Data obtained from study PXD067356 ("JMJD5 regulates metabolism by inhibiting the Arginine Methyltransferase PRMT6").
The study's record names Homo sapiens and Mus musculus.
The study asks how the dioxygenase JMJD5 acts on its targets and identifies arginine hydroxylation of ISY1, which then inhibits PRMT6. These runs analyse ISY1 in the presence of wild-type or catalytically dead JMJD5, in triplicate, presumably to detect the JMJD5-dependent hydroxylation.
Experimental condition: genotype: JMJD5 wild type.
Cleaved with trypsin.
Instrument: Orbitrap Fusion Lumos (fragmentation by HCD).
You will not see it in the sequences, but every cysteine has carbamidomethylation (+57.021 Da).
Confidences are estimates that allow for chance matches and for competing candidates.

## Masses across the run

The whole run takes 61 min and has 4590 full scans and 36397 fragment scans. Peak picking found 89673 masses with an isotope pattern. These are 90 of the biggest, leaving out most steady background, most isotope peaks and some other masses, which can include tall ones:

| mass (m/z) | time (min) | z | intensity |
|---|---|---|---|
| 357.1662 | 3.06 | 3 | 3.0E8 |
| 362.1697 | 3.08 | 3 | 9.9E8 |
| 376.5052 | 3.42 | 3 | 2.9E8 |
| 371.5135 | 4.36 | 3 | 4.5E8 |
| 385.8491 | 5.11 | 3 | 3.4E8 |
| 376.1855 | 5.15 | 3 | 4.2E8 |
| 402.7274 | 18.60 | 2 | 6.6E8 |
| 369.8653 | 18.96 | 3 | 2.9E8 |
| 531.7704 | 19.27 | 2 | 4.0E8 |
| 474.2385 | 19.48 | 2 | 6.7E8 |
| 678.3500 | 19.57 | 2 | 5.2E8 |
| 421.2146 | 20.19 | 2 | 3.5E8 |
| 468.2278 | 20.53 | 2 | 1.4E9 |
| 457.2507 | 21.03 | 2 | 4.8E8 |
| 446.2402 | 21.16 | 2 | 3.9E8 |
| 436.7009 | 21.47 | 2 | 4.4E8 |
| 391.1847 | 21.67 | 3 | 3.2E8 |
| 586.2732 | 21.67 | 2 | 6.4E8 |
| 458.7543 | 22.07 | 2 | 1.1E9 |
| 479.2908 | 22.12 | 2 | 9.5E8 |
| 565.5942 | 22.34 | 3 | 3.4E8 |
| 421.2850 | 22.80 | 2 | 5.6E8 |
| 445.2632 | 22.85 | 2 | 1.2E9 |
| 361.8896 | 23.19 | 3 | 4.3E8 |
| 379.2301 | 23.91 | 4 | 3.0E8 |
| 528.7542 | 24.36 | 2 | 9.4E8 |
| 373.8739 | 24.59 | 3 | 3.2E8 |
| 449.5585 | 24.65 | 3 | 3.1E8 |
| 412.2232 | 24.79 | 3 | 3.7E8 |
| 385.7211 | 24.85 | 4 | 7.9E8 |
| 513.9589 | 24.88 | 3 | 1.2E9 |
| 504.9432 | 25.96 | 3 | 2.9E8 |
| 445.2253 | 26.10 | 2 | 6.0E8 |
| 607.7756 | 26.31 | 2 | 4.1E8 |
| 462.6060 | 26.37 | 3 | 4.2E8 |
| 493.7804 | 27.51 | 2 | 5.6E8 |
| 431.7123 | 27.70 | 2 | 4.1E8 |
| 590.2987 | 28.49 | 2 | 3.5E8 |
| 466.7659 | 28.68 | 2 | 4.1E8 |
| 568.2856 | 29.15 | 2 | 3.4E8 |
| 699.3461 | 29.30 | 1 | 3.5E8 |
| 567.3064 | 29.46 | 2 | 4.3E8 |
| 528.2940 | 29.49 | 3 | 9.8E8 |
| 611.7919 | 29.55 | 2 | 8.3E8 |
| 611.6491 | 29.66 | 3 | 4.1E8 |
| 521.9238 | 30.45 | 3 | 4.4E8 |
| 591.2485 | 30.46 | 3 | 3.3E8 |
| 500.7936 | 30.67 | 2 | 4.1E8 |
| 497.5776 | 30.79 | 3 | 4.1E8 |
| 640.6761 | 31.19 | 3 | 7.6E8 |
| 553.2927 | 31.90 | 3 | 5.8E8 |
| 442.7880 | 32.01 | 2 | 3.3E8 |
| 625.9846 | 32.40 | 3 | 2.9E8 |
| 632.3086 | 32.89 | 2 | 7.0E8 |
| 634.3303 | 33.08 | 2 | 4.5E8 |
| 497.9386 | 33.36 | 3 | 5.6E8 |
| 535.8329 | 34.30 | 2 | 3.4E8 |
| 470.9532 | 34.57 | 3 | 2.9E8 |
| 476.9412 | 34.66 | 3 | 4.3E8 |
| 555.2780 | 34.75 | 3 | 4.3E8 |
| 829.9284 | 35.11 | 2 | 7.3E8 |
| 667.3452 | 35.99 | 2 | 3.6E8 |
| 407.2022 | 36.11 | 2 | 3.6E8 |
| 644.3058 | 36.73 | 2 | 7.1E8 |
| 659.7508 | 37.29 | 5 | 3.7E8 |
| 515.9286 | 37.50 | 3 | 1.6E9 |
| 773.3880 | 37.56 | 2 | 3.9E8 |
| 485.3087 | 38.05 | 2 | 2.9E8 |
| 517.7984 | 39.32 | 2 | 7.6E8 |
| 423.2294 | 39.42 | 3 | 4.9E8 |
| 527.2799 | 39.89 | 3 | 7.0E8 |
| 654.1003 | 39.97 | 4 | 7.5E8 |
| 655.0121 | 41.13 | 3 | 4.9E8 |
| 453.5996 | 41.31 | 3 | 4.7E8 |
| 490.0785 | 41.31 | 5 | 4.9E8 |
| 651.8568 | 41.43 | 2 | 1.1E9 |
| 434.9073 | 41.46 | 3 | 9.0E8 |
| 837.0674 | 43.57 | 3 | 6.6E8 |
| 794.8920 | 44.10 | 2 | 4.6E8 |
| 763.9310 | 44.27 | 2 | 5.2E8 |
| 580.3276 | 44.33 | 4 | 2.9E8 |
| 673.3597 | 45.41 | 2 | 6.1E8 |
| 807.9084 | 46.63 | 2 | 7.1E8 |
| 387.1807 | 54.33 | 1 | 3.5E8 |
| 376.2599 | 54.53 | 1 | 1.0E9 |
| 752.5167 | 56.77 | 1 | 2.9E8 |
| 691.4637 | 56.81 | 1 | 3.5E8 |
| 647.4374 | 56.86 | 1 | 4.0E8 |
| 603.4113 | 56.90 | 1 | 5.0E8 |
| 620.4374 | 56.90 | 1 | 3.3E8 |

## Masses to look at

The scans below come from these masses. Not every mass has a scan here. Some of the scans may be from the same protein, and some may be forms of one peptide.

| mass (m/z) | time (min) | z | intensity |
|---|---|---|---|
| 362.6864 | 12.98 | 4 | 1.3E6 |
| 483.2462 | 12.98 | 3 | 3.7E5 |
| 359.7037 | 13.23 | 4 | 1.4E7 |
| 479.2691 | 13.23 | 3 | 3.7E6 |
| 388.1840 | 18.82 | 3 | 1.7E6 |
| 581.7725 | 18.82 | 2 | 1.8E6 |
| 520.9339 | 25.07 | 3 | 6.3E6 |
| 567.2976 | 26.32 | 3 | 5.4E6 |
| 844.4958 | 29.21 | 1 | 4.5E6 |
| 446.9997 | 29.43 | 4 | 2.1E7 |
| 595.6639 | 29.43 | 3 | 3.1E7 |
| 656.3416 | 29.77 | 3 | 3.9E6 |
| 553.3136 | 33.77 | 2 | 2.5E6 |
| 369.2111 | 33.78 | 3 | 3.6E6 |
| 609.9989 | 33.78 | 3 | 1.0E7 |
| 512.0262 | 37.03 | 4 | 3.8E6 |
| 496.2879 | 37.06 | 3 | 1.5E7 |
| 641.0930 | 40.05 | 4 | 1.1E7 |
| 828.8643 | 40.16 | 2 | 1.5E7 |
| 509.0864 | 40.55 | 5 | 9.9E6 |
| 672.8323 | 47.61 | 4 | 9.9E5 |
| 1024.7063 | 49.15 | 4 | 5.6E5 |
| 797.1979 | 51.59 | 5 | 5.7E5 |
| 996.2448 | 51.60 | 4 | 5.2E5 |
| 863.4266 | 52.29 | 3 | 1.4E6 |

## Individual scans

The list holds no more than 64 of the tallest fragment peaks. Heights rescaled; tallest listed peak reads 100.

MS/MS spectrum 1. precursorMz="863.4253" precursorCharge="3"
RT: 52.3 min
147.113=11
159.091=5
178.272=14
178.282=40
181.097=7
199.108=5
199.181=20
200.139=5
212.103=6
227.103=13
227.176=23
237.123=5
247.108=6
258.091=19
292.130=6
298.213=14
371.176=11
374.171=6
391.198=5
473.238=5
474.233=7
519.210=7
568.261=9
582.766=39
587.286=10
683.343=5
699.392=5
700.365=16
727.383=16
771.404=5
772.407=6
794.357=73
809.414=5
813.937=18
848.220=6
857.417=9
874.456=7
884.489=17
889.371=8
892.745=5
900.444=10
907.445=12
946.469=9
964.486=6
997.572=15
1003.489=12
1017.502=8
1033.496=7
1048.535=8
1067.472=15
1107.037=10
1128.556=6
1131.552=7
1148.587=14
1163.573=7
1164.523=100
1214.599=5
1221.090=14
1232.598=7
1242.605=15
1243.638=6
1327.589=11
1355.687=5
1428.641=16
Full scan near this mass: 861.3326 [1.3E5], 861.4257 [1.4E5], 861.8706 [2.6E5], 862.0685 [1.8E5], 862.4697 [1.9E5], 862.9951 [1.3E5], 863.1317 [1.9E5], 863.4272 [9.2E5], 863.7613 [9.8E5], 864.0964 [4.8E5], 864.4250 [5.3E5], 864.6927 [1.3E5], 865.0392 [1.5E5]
Fragment matches: {"y1 +K": 147.113, "y4 +YEE": 568.261, "y6 +PE": 794.357, "y7 +I": 907.445, "y8 +C": 1067.472, "y9 +P": 1164.523, "y9++": 582.766, "y10 +Y": 1327.589, "y11 +T": 1428.641, "b2 +LL": 227.176, "b3 +A": 298.213, "b8": 884.489, "b9 +I": 997.572, "a2": 199.181, "prec-H2O+++": 857.417, "internal PE-CO": 199.108, "internal PE": 227.103, "internal PC": 258.091, "internal PCI": 371.176, "internal PEF": 374.171, "internal NIY": 391.198, "internal PEFV": 473.238, "internal PEYE": 519.210, "internal PEFVN": 587.286, "internal PEFVNI": 700.365}
Hits:
1) LLAPEFVNIYTYPCIPEYEEK, high, 99%
From: tRNA-uridine aminocarboxypropyltransferase 1 (DTWD1, Q8N5C7)

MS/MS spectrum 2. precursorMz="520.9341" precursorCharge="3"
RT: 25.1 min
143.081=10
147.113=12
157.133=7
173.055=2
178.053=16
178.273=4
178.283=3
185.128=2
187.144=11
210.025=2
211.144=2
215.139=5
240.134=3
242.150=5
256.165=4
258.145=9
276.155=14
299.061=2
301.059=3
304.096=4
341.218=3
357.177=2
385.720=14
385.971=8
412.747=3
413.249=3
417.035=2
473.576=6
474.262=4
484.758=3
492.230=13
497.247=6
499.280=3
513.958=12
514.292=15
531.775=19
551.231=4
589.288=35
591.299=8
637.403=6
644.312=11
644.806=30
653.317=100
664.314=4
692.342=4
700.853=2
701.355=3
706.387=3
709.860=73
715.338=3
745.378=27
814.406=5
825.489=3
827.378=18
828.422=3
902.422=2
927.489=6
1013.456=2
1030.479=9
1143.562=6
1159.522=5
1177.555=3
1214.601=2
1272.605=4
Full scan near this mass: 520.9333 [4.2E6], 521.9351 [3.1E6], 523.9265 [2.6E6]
Fragment matches: {"y1 +K": 147.113, "y2 +E": 276.155, "y4 +SE": 492.230, "y5 +V": 591.299, "y8++ +RSL": 474.262, "y9++ +D": 531.775, "y10++ +D": 589.288, "y11++ +Q": 653.317, "y12++ +I": 709.860, "y12+++": 473.576, "y13++ +A": 745.378, "b2 +AA": 143.081, "b3 +I": 256.165, "y2-H2O": 258.145, "y11-H2O++": 644.312, "y11-NH3++": 644.806, "y12-H2O++": 700.853, "internal AI-CO": 157.133, "internal AI": 185.128, "internal IQ": 242.150, "internal IQD": 357.177, "y12-H2O++ isotope": 701.355}
Hits:
1) AAIQDDRSLVSEEK, high, 99%
From: Kinesin-like protein KIF3C (KIF3C, O14782)

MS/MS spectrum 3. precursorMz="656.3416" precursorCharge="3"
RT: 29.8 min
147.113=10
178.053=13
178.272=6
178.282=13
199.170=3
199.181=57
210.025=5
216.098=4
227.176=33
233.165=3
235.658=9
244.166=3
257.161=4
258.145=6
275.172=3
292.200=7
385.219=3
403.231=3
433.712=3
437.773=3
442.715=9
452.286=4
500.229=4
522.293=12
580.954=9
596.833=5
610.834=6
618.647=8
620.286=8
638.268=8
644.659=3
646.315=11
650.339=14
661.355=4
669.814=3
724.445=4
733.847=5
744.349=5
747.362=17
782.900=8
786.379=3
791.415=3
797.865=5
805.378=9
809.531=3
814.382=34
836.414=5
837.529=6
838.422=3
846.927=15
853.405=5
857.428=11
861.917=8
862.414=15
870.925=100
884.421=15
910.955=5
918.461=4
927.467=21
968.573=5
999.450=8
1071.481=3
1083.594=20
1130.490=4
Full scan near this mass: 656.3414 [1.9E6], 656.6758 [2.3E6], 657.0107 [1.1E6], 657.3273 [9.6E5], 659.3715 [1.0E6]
Fragment matches: {"y1 +K": 147.113, "y2 +Q": 275.172, "y3 +Q": 403.231, "y5 +NE": 646.315, "y6 +T": 747.362, "y7 +H": 884.421, "y7++": 442.715, "y8 +D": 999.450, "y8++": 500.229, "y9 +M": 1130.490, "y14++": 814.382, "y15++ +I": 870.925, "y15+++": 580.954, "y16++ +L": 927.467, "y16+++": 618.647, "b2 +LL": 227.176, "b7": 724.445, "b8 +I": 837.529, "b9 +M": 968.573, "b10 +D": 1083.594, "b11++ +H": 610.834, "b12++ +T": 661.355, "b14++ +NE": 782.900, "b15++ +Q": 846.927, "b16++ +Q": 910.955, "y2-H2O": 257.161, "y2-NH3": 258.145, "y3-H2O": 385.219, "y7-H2O++": 433.712, "y14-H2O++": 805.378, "y15-H2O++": 861.917, "y15-NH3++": 862.414, "y16-H2O++": 918.461, "b15-NH3++": 838.422, "a2": 199.181, "a8": 809.531, "prec-H2O+++": 650.339, "internal TN": 216.098}
Hits:
1) LLIGGRNIMDHTNEQQK, high, 99%
From: Kinesin-like protein KIF3C (KIF3C, O14782)

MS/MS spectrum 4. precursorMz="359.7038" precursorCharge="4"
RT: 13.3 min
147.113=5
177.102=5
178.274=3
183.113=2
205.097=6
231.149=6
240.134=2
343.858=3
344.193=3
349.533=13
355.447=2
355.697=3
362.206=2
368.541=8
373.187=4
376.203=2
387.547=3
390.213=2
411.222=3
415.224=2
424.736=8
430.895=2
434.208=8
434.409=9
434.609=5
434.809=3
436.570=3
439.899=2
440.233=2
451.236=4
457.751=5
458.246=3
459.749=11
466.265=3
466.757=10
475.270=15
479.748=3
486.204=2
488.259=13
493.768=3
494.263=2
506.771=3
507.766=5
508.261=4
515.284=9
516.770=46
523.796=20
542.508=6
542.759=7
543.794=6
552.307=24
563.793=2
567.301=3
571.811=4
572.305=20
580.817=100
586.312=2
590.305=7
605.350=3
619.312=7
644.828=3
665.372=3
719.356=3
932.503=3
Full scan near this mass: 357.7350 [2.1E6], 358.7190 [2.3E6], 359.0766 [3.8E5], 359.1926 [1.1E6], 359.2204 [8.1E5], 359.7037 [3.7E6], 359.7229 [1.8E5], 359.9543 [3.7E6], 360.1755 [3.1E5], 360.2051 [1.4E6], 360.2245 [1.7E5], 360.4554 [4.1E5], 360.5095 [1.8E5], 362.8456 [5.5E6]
Fragment matches: {"y1 +K": 147.113, "y5": 665.372, "y8++ +GAR": 475.270, "y9++ +P": 523.796, "y9+++": 349.533, "y10++ +G": 552.307, "y10+++": 368.541, "y11++ +G": 580.817, "y11+++": 387.547, "y12+++ +F": 436.570, "b4": 390.213, "y8-NH3": 932.503, "y8-NH3++": 466.757, "y9-NH3++": 515.284, "y10-NH3++": 543.794, "b4-NH3": 373.187, "prec-NH3++++": 355.447, "internal FG-CO": 177.102, "internal FG": 205.097, "prec-NH3++++ isotope": 355.697}
Hits:
1) KFGGPGARARYQK, high, 99%
From: Small ribosomal subunit protein uS9 (RPS16, P62249)

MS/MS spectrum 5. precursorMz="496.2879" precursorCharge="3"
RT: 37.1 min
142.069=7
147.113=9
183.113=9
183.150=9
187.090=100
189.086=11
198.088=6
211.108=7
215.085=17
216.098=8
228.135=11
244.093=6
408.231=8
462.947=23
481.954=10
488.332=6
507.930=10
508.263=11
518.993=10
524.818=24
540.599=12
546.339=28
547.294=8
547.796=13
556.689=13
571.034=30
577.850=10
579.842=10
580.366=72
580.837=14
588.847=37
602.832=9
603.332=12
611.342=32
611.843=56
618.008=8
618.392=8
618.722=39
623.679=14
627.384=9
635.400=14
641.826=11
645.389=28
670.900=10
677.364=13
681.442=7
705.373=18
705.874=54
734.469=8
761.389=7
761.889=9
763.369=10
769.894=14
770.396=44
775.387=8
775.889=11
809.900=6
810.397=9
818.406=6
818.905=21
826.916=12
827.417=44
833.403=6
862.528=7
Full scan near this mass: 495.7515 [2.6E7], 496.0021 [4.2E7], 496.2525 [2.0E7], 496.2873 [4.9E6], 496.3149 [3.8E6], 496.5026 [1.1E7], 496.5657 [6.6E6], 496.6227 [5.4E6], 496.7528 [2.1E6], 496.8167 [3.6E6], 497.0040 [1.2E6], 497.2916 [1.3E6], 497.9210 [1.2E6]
Fragment matches: {"y1 +K": 147.113, "y4 +GRK": 488.332, "y5 +F": 635.400, "y6 +V": 734.469, "y7 +Q": 862.528, "y9++ +SV": 524.818, "y10++ +Q": 588.847, "y11++ +L": 645.389, "y12+++ +P": 462.947, "b2 +(+43.01)-GP": 198.088, "y10-H2O++": 579.842}
Hits:
1) (+43.01)-GPLQSVQVFGRKK, very low, 35%
From: Small ribosomal subunit protein uS9 (RPS16, P62249), if the peptide is right

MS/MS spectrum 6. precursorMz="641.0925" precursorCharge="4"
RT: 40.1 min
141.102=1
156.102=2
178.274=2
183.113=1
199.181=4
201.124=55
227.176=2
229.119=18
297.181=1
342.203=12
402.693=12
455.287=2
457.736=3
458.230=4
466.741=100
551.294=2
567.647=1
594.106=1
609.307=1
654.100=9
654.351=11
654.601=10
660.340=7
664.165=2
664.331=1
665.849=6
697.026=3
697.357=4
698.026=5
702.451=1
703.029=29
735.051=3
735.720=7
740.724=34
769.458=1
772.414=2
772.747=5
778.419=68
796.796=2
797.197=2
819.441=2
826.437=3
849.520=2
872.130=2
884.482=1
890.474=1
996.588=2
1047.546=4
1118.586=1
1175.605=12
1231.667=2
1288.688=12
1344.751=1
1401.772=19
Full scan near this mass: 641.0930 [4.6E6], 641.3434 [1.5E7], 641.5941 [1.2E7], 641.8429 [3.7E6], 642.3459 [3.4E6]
Fragment matches: {"y7++": 466.741, "y10++ +VAD": 609.307, "y11++ +L": 665.849, "y14+++ +RTL": 567.647, "y16+++ +YD": 660.340, "y17+++ +Q": 703.029, "y18+++ +I": 740.724, "y19+++ +L": 778.419, "b2 +DI": 229.119, "b3 +L": 342.203, "b4 +I": 455.287, "b9": 1118.586, "b10 +L": 1231.667, "b11 +L": 1344.751, "y7-H2O++": 457.736, "y7-NH3++": 458.230, "a2": 201.124, "internal IL-CO": 199.181, "internal IL": 227.176}
Hits:
1) DILIQYDRTLLVADPRRCESK, fairly high, 90%
From: Small ribosomal subunit protein uS9 (RPS16, P62249)

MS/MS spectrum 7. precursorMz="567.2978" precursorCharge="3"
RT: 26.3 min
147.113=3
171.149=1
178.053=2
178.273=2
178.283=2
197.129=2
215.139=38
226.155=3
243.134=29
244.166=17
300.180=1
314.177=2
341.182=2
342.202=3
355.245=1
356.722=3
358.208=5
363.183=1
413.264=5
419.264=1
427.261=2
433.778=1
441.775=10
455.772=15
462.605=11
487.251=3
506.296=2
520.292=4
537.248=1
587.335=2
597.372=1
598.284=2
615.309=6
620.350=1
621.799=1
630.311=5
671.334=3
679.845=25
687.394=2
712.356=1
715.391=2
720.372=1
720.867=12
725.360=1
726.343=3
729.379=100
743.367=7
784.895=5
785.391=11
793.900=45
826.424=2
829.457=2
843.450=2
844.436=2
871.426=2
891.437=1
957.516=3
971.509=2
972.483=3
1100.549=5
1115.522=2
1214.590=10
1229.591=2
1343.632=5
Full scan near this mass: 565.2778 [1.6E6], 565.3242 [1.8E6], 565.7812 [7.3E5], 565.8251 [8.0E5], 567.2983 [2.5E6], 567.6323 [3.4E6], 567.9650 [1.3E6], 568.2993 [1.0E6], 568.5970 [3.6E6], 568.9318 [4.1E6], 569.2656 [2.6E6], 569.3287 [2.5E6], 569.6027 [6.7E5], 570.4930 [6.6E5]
Fragment matches: {"y1 +K": 147.113, "y2 +P": 244.166, "y3 +N": 358.208, "y4 +E": 487.251, "y5 +Q": 615.309, "y6 +Q": 743.367, "y7 +Q": 871.426, "y8 +T": 972.483, "y10++ +RM": 630.311, "y11++ +V": 679.845, "y12++ +V": 729.379, "y13++ +E": 793.900, "b2 +LE": 243.134, "b3 +V": 342.202, "b5 +VR": 597.372, "b7 +MT": 829.457, "b8 +Q": 957.516, "y2-H2O": 226.155, "y3-NH3": 341.182, "y5-NH3": 598.284, "y6-H2O": 725.360, "y6-NH3": 726.343, "y6-H2O++": 363.183, "y10-NH3++": 621.799, "y11-NH3++": 671.334, "y12-H2O++": 720.372, "y12-NH3++": 720.867, "y13-H2O++": 784.895, "y13-NH3++": 785.391, "a2": 215.139, "internal VVR": 355.245}
Hits:
1) LEVVRMTQQQENPK, high, 99%
From: Protein flightless-1 homolog (FLII, Q13045)

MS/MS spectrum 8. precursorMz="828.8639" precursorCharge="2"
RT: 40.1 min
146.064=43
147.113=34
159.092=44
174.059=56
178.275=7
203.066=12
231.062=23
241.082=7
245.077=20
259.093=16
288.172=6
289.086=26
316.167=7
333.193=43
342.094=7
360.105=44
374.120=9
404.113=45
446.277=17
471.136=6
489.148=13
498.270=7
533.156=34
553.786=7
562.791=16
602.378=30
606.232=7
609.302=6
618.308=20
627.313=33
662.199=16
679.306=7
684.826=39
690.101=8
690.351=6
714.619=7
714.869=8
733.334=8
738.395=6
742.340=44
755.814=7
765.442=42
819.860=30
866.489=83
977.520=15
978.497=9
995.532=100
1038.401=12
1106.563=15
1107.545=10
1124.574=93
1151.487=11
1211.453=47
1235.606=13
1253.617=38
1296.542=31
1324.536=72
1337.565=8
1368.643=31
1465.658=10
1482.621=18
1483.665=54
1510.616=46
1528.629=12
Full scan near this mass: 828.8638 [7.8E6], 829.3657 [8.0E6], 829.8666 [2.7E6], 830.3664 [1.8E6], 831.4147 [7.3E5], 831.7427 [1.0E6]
Fragment matches: {"y1 +K": 147.113, "y2 +W": 333.193, "y3 +L": 446.277, "y4 +R": 602.378, "y5 +Y": 765.442, "y6 +T": 866.489, "y7 +E": 995.532, "y7++": 498.270, "y8 +E": 1124.574, "y8++": 562.791, "y9 +E": 1253.617, "y9++": 627.313, "y10 +D": 1368.643, "y10++": 684.826, "y11 +D": 1483.665, "y11++": 742.340, "b1 +(+42.01)-M": 174.059, "b2 +D": 289.086, "b3 +D": 404.113, "b4 +E": 533.156, "b5 +E": 662.199, "b9": 1211.453, "b9++": 606.232, "b10 +L": 1324.536, "b11 +W": 1510.616, "b11++": 755.814, "y2-NH3": 316.167, "y7-H2O": 977.520, "y8-H2O": 1106.563, "y8-NH3": 1107.545, "y8-H2O++": 553.786, "y9-H2O": 1235.606, "y9-H2O++": 618.308, "y11-H2O": 1465.658, "y11-H2O++": 733.334, "a1": 146.064, "a10": 1296.542, "a11": 1482.621, "prec-H2O++": 819.860, "internal DD-CO": 203.066, "internal DD": 231.062, "internal EE-H2O": 241.082, "internal DE": 245.077, "internal EE": 259.093, "internal DDE-H2O": 342.094, "internal DDE": 360.105, "internal DEE": 374.120, "internal DDEE": 489.148, "imm(W)": 159.092}
Hits:
1) (+42.01)-MDDEEETYRLWK, high, 99%
From: DNA-directed RNA polymerases I, II, and III subunit RPABC1 (POLR2E, P19388)

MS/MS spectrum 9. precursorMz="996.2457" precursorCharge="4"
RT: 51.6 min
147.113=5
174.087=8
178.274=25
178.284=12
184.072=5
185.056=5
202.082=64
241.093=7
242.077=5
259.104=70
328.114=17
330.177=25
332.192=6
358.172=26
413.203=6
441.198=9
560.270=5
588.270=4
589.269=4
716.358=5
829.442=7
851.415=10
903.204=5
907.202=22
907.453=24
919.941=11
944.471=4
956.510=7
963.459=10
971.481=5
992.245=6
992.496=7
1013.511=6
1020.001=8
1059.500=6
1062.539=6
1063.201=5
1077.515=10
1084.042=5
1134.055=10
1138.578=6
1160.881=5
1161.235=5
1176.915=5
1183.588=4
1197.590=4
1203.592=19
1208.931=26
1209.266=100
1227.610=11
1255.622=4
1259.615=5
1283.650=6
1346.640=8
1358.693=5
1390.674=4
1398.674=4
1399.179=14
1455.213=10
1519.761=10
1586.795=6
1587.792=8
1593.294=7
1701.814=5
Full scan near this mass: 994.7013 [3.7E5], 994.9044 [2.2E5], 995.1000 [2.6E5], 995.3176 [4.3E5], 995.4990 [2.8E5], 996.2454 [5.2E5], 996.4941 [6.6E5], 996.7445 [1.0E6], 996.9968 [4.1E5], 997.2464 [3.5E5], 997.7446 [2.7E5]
Fragment matches: {"y1 +K": 147.113, "y3 +NA": 332.192, "y8": 956.510, "y11 +TEC": 1346.640, "y13 +QL": 1587.792, "y14 +N": 1701.814, "y14++": 851.415, "y15++ +H": 919.941, "y16++ +S": 963.459, "y17++ +L": 1020.001, "y18++ +D": 1077.515, "y19++ +L": 1134.055, "y20++ +V": 1183.588, "y22++ +LS": 1283.650, "y24++ +DD": 1398.674, "y25++ +L": 1455.213, "y31+++": 1208.931, "b2 +NS": 202.082, "b3 +G": 259.104, "b4 +V": 358.172, "b2-H2O": 184.072, "b2-NH3": 185.056, "b3-H2O": 241.093, "b3-NH3": 242.077, "a2": 174.087, "a4": 330.177, "internal PDD": 328.114, "internal PDDI": 441.198, "internal PDDIF": 588.270, "internal PDDIFK": 716.358, "y31+++ isotope": 1209.266, "y24++ isotope": 1399.179}
Hits:
1) NSGVPDDIFKLDDLSVLDLSHNQLTECPRELENAK, high, 99%
From: Protein flightless-1 homolog (FLII, Q13045)

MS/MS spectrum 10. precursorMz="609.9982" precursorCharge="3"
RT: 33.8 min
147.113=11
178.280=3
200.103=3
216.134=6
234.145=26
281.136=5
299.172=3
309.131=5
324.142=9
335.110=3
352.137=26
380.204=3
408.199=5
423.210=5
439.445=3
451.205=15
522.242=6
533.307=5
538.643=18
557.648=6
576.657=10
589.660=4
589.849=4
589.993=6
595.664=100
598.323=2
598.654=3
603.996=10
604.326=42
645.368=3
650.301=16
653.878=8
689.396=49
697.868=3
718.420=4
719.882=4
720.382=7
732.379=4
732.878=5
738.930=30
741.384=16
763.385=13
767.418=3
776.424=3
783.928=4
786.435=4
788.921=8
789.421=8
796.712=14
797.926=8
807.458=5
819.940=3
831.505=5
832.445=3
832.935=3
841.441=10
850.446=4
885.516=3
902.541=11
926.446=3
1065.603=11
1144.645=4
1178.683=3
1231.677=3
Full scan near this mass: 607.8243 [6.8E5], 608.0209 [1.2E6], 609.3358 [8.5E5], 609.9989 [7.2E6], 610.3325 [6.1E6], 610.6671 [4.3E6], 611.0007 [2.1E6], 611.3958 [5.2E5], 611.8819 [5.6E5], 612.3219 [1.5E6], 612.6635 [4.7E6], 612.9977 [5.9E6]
Fragment matches: {"y1 +K": 147.113, "y2 +S": 234.145, "y6": 718.420, "y7 +I": 831.505, "y8 +A": 902.541, "y9 +Y": 1065.603, "y9++": 533.307, "y10 +I": 1178.683, "y10++": 589.849, "y11++ +Q": 653.878, "y12++ +A": 689.396, "y13++ +V": 738.930, "y14++ +H": 807.458, "y14+++": 538.643, "y15+++ +G": 557.648, "y16+++ +G": 576.657, "b4": 352.137, "b5 +V": 451.205, "b6 +A": 522.242, "b7 +Q": 650.301, "b8 +I": 763.385, "b9 +Y": 926.446, "b13++": 697.868, "b14++ +S": 741.384, "b15++ +I": 797.926, "b16++ +S": 841.441, "y2-H2O": 216.134, "y8-NH3": 885.516, "y11-NH3++": 645.368, "b14-H2O++": 732.379, "b14-NH3++": 732.878, "b15-H2O++": 788.921, "b16-NH3++": 832.935, "a4": 324.142, "a5": 423.210, "prec-H2O+++": 603.996, "prec-NH3+++": 604.326, "internal AQ": 200.103, "internal VAQ": 299.172, "b15-H2O++ isotope": 789.421}
Hits:
1) (+43.01)-GGGHVAQIYAIRQSISK, medium, 80%
From: Small ribosomal subunit protein uS9 (RPS16, P62249), if the peptide is right

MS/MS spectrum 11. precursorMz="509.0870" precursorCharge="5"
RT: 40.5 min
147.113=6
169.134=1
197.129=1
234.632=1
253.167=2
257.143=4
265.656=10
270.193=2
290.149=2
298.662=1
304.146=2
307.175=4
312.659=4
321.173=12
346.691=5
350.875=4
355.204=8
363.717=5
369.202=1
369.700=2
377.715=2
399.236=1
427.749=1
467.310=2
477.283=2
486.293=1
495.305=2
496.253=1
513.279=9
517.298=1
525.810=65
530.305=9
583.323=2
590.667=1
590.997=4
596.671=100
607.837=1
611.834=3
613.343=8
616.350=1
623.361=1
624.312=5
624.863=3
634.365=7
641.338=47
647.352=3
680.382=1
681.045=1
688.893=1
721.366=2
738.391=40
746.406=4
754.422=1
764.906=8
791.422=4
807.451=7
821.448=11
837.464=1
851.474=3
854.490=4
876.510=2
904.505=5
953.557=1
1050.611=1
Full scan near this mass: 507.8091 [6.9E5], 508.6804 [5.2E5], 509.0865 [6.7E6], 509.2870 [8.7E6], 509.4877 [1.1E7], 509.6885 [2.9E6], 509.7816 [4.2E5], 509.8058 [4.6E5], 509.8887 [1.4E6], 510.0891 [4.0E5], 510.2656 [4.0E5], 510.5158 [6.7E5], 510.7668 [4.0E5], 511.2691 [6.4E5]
Fragment matches: {"y1 +K": 147.113, "y7": 854.490, "y7++": 427.749, "y8 +V": 953.557, "y8++": 477.283, "y9 +P": 1050.611, "y9++": 525.810, "y9+++": 350.875, "y10++ +D": 583.323, "y11++ +G": 611.834, "y12++ +A": 647.352, "y16+++": 596.671, "y17+++ +L": 634.365, "b2 +LR": 270.193, "b3 +E": 399.236, "b4 +N": 513.279, "b4++": 257.143, "b5 +Q": 641.338, "b5++": 321.173, "b6 +L": 754.422, "b6++": 377.715, "b7 +P": 851.474, "b10++ +RIQ": 624.863, "b12++ +AG": 688.893, "b13++ +D": 746.406, "y7-NH3": 837.464, "y9-NH3++": 517.298, "b2-NH3": 253.167, "b4-NH3": 496.253, "b5-NH3": 624.312, "b5-NH3++": 312.659, "b6-NH3++": 369.202, "b10-NH3++": 616.350, "b12-NH3++": 680.382, "a5": 613.343, "internal PV-CO": 169.134, "internal PV": 197.129, "internal QLPR": 495.305, "internal PRIQAG": 623.361}
Hits:
1) LRENQLPRIQAGDPVARYFGIK, high, 99%
From: DNA-directed RNA polymerases I, II, and III subunit RPABC1 (POLR2E, P19388)

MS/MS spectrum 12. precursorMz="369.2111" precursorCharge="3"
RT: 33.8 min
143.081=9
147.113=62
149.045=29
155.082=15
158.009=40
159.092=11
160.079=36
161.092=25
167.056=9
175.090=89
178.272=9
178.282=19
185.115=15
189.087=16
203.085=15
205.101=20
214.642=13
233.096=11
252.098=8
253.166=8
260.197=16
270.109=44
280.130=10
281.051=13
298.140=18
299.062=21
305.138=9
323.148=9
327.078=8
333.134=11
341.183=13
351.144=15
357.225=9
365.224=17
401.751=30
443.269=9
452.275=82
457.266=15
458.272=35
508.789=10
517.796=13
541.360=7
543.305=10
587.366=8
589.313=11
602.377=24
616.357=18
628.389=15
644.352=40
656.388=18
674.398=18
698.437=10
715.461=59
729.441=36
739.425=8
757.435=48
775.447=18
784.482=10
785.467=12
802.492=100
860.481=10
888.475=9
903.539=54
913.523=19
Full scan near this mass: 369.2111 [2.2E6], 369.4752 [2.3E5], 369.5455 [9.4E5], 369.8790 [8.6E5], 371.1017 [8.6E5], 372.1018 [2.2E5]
Fragment matches: {"y1 +K": 147.113, "y2 +L": 260.197, "y4 +RW": 602.377, "y5 +L": 715.461, "y6 +S": 802.492, "y6++": 401.751, "y7 +T": 903.539, "y7++": 452.275, "y8++ +M": 517.796, "b2 +AM": 203.085, "y5-NH3": 698.437, "y6-H2O": 784.482, "y6-NH3": 785.467, "y7-H2O++": 443.269, "y8-H2O++": 508.789, "a2": 175.090, "internal TS-CO": 161.092, "internal TS": 189.087, "internal MT-CO": 205.101, "internal MT": 233.096, "internal SLR": 357.225, "internal TSLR": 458.272, "internal SLRW": 543.305, "imm(W)": 159.092}
Hits:
1) AMTSLRWLK, high, 99%
From: Protein flightless-1 homolog (FLII, Q13045)

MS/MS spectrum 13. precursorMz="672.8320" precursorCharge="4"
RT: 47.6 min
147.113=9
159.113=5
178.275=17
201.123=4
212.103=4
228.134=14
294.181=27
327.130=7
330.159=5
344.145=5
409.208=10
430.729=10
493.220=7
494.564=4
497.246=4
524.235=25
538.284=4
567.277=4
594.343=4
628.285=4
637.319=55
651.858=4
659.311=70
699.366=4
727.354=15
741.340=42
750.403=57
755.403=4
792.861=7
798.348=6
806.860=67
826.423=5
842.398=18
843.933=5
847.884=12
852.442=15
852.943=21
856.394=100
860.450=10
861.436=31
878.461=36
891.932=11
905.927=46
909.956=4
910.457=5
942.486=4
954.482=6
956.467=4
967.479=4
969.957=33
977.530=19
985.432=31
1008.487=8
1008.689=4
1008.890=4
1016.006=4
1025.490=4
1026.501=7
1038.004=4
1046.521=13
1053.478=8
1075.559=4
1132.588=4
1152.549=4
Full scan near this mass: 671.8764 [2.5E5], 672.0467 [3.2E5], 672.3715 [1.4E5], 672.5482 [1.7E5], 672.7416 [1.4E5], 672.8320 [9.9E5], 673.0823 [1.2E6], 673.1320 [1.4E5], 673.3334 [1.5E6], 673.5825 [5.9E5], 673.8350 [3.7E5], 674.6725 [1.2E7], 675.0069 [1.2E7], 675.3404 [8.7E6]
Fragment matches: {"y1 +K": 147.113, "y2 +F": 294.181, "y3 +D": 409.208, "y4 +D": 524.235, "y5 +L": 637.319, "y6 +L": 750.403, "y7 +Q": 878.461, "y8 +V": 977.530, "y14++": 852.442, "y15++ +D": 909.956, "b6": 659.311, "b6++": 330.159, "b9 +PND": 985.432, "b9++": 493.220, "b13++": 741.340, "b13+++": 494.564, "b14++ +M": 806.860, "b15++ +V": 856.394, "b16++ +V": 905.927, "b17++ +Q": 969.957, "b18++ +L": 1026.501, "y7-H2O": 860.450, "y7-NH3": 861.436, "y7-H2O++": 430.729, "y14-NH3++": 843.933, "b14-NH3++": 798.348, "b15-NH3++": 847.884, "a2": 159.113, "internal PN": 212.103, "internal VQ": 228.134, "internal DPN": 327.130, "internal LDD": 344.145, "internal PNRE": 497.246, "internal PNREM": 628.285, "internal PNREMV": 727.354, "y14++ isotope": 852.943, "y15++ isotope": 910.457}
Hits:
1) SVRNSDPNDPNREMVVQLLDDFK, high, 99%
From: SRSF protein kinase 1 (SRPK1, Q96SB4)

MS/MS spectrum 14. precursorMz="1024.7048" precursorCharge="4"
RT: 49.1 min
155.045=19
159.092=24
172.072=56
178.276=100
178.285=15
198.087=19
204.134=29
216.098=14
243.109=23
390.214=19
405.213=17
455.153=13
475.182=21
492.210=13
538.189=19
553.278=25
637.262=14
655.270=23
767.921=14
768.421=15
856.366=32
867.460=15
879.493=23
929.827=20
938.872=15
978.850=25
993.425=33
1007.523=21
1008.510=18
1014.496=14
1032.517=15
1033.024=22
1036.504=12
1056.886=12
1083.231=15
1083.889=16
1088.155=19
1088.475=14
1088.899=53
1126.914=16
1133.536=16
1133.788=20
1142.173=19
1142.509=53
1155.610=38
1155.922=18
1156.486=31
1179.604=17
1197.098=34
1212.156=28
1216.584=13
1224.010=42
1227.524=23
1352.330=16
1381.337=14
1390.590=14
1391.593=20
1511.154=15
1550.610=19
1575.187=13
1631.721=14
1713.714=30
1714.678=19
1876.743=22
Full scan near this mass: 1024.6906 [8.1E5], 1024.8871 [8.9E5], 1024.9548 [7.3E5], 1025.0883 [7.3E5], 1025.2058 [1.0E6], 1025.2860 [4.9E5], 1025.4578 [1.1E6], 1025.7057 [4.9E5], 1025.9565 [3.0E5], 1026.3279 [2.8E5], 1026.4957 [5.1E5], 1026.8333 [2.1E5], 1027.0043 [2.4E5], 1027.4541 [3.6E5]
Fragment matches: -
Hits: unknown

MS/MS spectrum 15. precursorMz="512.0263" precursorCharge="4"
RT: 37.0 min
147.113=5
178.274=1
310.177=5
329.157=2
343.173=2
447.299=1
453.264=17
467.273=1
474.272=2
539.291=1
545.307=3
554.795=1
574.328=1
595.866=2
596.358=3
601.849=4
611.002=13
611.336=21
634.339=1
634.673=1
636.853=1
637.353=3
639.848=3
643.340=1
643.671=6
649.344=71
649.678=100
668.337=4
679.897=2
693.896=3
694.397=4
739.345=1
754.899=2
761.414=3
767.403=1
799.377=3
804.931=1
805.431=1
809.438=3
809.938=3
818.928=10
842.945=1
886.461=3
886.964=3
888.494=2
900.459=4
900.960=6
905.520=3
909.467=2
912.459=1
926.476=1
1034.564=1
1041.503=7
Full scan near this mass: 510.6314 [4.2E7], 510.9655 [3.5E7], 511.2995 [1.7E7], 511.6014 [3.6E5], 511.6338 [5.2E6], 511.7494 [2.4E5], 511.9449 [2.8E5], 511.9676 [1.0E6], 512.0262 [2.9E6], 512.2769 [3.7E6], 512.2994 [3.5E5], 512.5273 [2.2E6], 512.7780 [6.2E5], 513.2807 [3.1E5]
Fragment matches: {"y1 +K": 147.113, "y2 +Y": 310.177, "y7": 905.520, "y7++": 453.264, "y8 +E": 1034.564, "y9++ +I": 574.328, "y10++ +M": 639.848, "y13++ +PLE": 809.438, "y15+++ +GR": 611.002, "y16+++ +N(+0.98)": 649.344, "b7": 767.403, "y7-NH3": 888.494, "internal N(+0.98)GR": 329.157, "y15+++ isotope": 611.336, "y16+++ isotope": 649.678, "y13++ isotope": 809.938}
Hits:
1) VN(+0.98)GRPLEMIEPRTLQYK, fairly high, 90%
From: Small ribosomal subunit protein uS9 (RPS16, P62249)

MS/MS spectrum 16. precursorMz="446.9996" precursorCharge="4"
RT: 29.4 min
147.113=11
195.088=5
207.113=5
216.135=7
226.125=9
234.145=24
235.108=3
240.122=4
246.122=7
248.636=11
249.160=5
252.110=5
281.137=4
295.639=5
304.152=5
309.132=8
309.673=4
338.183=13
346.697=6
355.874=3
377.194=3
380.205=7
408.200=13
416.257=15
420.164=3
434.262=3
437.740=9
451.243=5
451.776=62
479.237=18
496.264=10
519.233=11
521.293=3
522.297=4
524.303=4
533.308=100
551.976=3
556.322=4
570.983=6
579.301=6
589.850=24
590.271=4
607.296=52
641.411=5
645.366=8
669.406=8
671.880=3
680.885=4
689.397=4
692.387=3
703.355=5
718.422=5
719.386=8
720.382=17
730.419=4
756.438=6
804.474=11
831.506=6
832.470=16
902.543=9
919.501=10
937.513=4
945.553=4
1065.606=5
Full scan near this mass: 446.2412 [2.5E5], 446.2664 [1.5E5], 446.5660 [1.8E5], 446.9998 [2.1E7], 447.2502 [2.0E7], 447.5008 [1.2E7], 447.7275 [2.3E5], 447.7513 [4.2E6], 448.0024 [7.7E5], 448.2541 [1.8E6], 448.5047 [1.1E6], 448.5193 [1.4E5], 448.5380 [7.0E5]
Fragment matches: {"y1 +K": 147.113, "y2 +S": 234.145, "y4 +SI": 434.262, "y6 +RQ": 718.422, "y7 +I": 831.506, "y7++": 416.257, "y8 +A": 902.543, "y8++": 451.776, "y9 +Y": 1065.606, "y9++": 533.308, "y9+++": 355.874, "y10++ +I": 589.850, "y12++ +AQ": 689.397, "b4": 309.132, "b5 +V": 408.200, "b6 +A": 479.237, "b6++": 240.122, "b7 +Q": 607.296, "b7++": 304.152, "b8 +I": 720.382, "b13+++": 451.243, "y2-H2O": 216.135, "y9-H2O++": 524.303, "y11-NH3++": 645.366, "y12-NH3++": 680.885, "y13-NH3++": 730.419, "b7-NH3": 590.271, "b7-NH3++": 295.639, "b8-NH3": 703.355, "a4": 281.137, "a5": 380.205, "a7": 579.301, "a8": 692.387, "internal GH": 195.088, "internal YA-CO": 207.113, "internal YA": 235.108, "internal GGH": 252.110}
Hits:
1) GGGHVAQIYAIRQSISK, high, 99%
From: Small ribosomal subunit protein uS9 (RPS16, P62249)

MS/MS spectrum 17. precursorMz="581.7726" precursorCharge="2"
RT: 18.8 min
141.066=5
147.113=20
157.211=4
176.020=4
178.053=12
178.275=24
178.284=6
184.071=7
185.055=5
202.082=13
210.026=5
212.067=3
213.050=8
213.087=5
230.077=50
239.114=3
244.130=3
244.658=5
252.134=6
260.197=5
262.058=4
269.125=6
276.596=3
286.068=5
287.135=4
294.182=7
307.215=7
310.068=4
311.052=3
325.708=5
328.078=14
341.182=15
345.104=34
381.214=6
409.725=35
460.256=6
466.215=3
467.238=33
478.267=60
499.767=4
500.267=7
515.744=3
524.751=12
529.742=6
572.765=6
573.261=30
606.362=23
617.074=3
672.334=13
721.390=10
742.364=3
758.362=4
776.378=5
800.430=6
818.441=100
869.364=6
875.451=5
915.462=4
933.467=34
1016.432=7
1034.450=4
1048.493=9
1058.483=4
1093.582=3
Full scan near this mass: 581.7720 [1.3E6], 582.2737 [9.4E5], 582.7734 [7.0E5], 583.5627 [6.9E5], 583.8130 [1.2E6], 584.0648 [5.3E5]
Fragment matches: {"y1 +K": 147.113, "y2 +F": 294.182, "y3 +S": 381.214, "y4 +P": 478.267, "y5 +K": 606.362, "y6 +D": 721.390, "y7 +P": 818.441, "y7++": 409.725, "y8 +D": 933.467, "y8++": 467.238, "y9 +D": 1048.493, "y9++": 524.751, "b2 +ND": 230.077, "b3 +D": 345.104, "b8": 869.364, "b9 +F": 1016.432, "y4-H2O": 460.256, "y7-H2O": 800.430, "y8-H2O": 915.462, "y9-H2O++": 515.744, "b2-H2O": 212.067, "b2-NH3": 213.050, "b3-NH3": 328.078, "a2": 202.082, "prec-H2O++": 572.765, "prec-NH3++": 573.261, "internal DP": 213.087, "internal DK": 244.130, "internal PDK": 341.182, "internal PDKPSF": 672.334}
Hits:
1) NDDPDKPSFK, high, 99%
From: tRNA-uridine aminocarboxypropyltransferase 1 (DTWD1, Q8N5C7)

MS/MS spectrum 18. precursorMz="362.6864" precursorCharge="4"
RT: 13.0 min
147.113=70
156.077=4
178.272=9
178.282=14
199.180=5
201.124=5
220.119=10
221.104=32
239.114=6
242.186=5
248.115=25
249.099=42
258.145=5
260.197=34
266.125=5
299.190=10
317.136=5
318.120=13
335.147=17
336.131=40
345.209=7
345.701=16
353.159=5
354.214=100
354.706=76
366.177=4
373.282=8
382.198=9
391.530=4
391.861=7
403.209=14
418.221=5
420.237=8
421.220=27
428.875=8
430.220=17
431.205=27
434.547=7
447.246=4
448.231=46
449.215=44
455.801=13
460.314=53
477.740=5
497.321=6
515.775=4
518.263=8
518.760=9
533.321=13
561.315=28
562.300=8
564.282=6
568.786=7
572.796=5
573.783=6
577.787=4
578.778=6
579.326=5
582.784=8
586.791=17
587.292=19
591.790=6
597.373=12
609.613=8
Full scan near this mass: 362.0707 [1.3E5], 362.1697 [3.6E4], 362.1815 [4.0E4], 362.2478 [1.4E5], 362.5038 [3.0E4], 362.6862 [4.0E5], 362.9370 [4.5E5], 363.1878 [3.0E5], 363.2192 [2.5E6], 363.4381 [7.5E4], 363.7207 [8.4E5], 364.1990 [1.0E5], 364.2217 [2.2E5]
Fragment matches: {"y1 +K": 147.113, "b2 +HT": 239.114, "b9++": 586.791, "b9+++": 391.530, "b10+++ +E": 434.547, "y2-H2O": 258.145, "b2-H2O": 221.104, "b7-NH3++": 477.740, "b9-H2O++": 577.787, "b9++ isotope": 587.292}
Hits:
1) HTRLFRCSNEK, fairly high, 90%
From: Protein flightless-1 homolog (FLII, Q13045)

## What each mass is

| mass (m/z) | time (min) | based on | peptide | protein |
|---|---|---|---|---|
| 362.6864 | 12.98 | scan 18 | HTRLFRCSNEK | FLII |
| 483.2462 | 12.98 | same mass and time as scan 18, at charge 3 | HTRLFRCSNEK | FLII |
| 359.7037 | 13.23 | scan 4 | KFGGPGARARYQK | RPS16 |
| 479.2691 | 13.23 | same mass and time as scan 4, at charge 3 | KFGGPGARARYQK | RPS16 |
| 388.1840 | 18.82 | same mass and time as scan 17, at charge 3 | NDDPDKPSFK | DTWD1 |
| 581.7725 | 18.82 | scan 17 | NDDPDKPSFK | DTWD1 |
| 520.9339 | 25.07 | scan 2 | AAIQDDRSLVSEEK | KIF3C |
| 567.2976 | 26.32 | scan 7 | LEVVRMTQQQENPK | FLII |
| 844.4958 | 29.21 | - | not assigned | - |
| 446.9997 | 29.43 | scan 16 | GGGHVAQIYAIRQSISK | RPS16 |
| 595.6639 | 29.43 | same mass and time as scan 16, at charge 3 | GGGHVAQIYAIRQSISK | RPS16 |
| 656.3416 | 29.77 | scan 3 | LLIGGRNIMDHTNEQQK | KIF3C |
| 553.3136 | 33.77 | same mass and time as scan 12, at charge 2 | AMTSLRWLK | FLII |
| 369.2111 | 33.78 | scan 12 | AMTSLRWLK | FLII |
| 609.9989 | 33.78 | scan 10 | (+43.01)-GGGHVAQIYAIRQSISK (uncertain) | RPS16, if the peptide is right |
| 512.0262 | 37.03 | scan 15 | VN(+0.98)GRPLEMIEPRTLQYK | RPS16 |
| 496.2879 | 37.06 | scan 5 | (+43.01)-GPLQSVQVFGRKK (only a guess) | RPS16, if the peptide is right |
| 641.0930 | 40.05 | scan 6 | DILIQYDRTLLVADPRRCESK | RPS16 |
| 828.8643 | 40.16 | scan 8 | (+42.01)-MDDEEETYRLWK | POLR2E |
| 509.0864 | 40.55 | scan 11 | LRENQLPRIQAGDPVARYFGIK | POLR2E |
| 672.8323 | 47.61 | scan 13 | SVRNSDPNDPNREMVVQLLDDFK | SRPK1 |
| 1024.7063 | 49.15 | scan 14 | not assigned | - |
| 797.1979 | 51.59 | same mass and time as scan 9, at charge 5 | NSGVPDDIFKLDDLSVLDLSHNQLTECPRELENAK | FLII |
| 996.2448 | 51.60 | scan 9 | NSGVPDDIFKLDDLSVLDLSHNQLTECPRELENAK | FLII |
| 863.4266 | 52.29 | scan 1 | LLAPEFVNIYTYPCIPEYEEK | DTWD1 |

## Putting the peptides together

- Scans 1 and 17: 2 peptides of tRNA-uridine aminocarboxypropyltransferase 1 (DTWD1, Q8N5C7). These scans cover residues 113-133 and 168-177 of its 304 residues.
- Scans 2 and 3: 2 peptides of Kinesin-like protein KIF3C (KIF3C, O14782). These scans cover residues 473-486 and 521-537 of its 793 residues.
- Scans 4, 6, 15 and 16: 4 peptides of Small ribosomal subunit protein uS9 (RPS16, P62249). These scans cover residues 34-50, 74-90 and 110-143 of its 146 residues. Scans 5 and 10 may belong here too.
- Scans 7, 9, 12 and 18: 4 peptides of Protein flightless-1 homolog (FLII, Q13045). These scans cover residues 31-39, 93-127, 1016-1029 and 1163-1173 of its 1269 residues.
- Scans 8 and 11: 2 peptides of DNA-directed RNA polymerases I, II, and III subunit RPABC1 (POLR2E, P19388). These scans cover residues 1-12 and 165-186 of its 210 residues.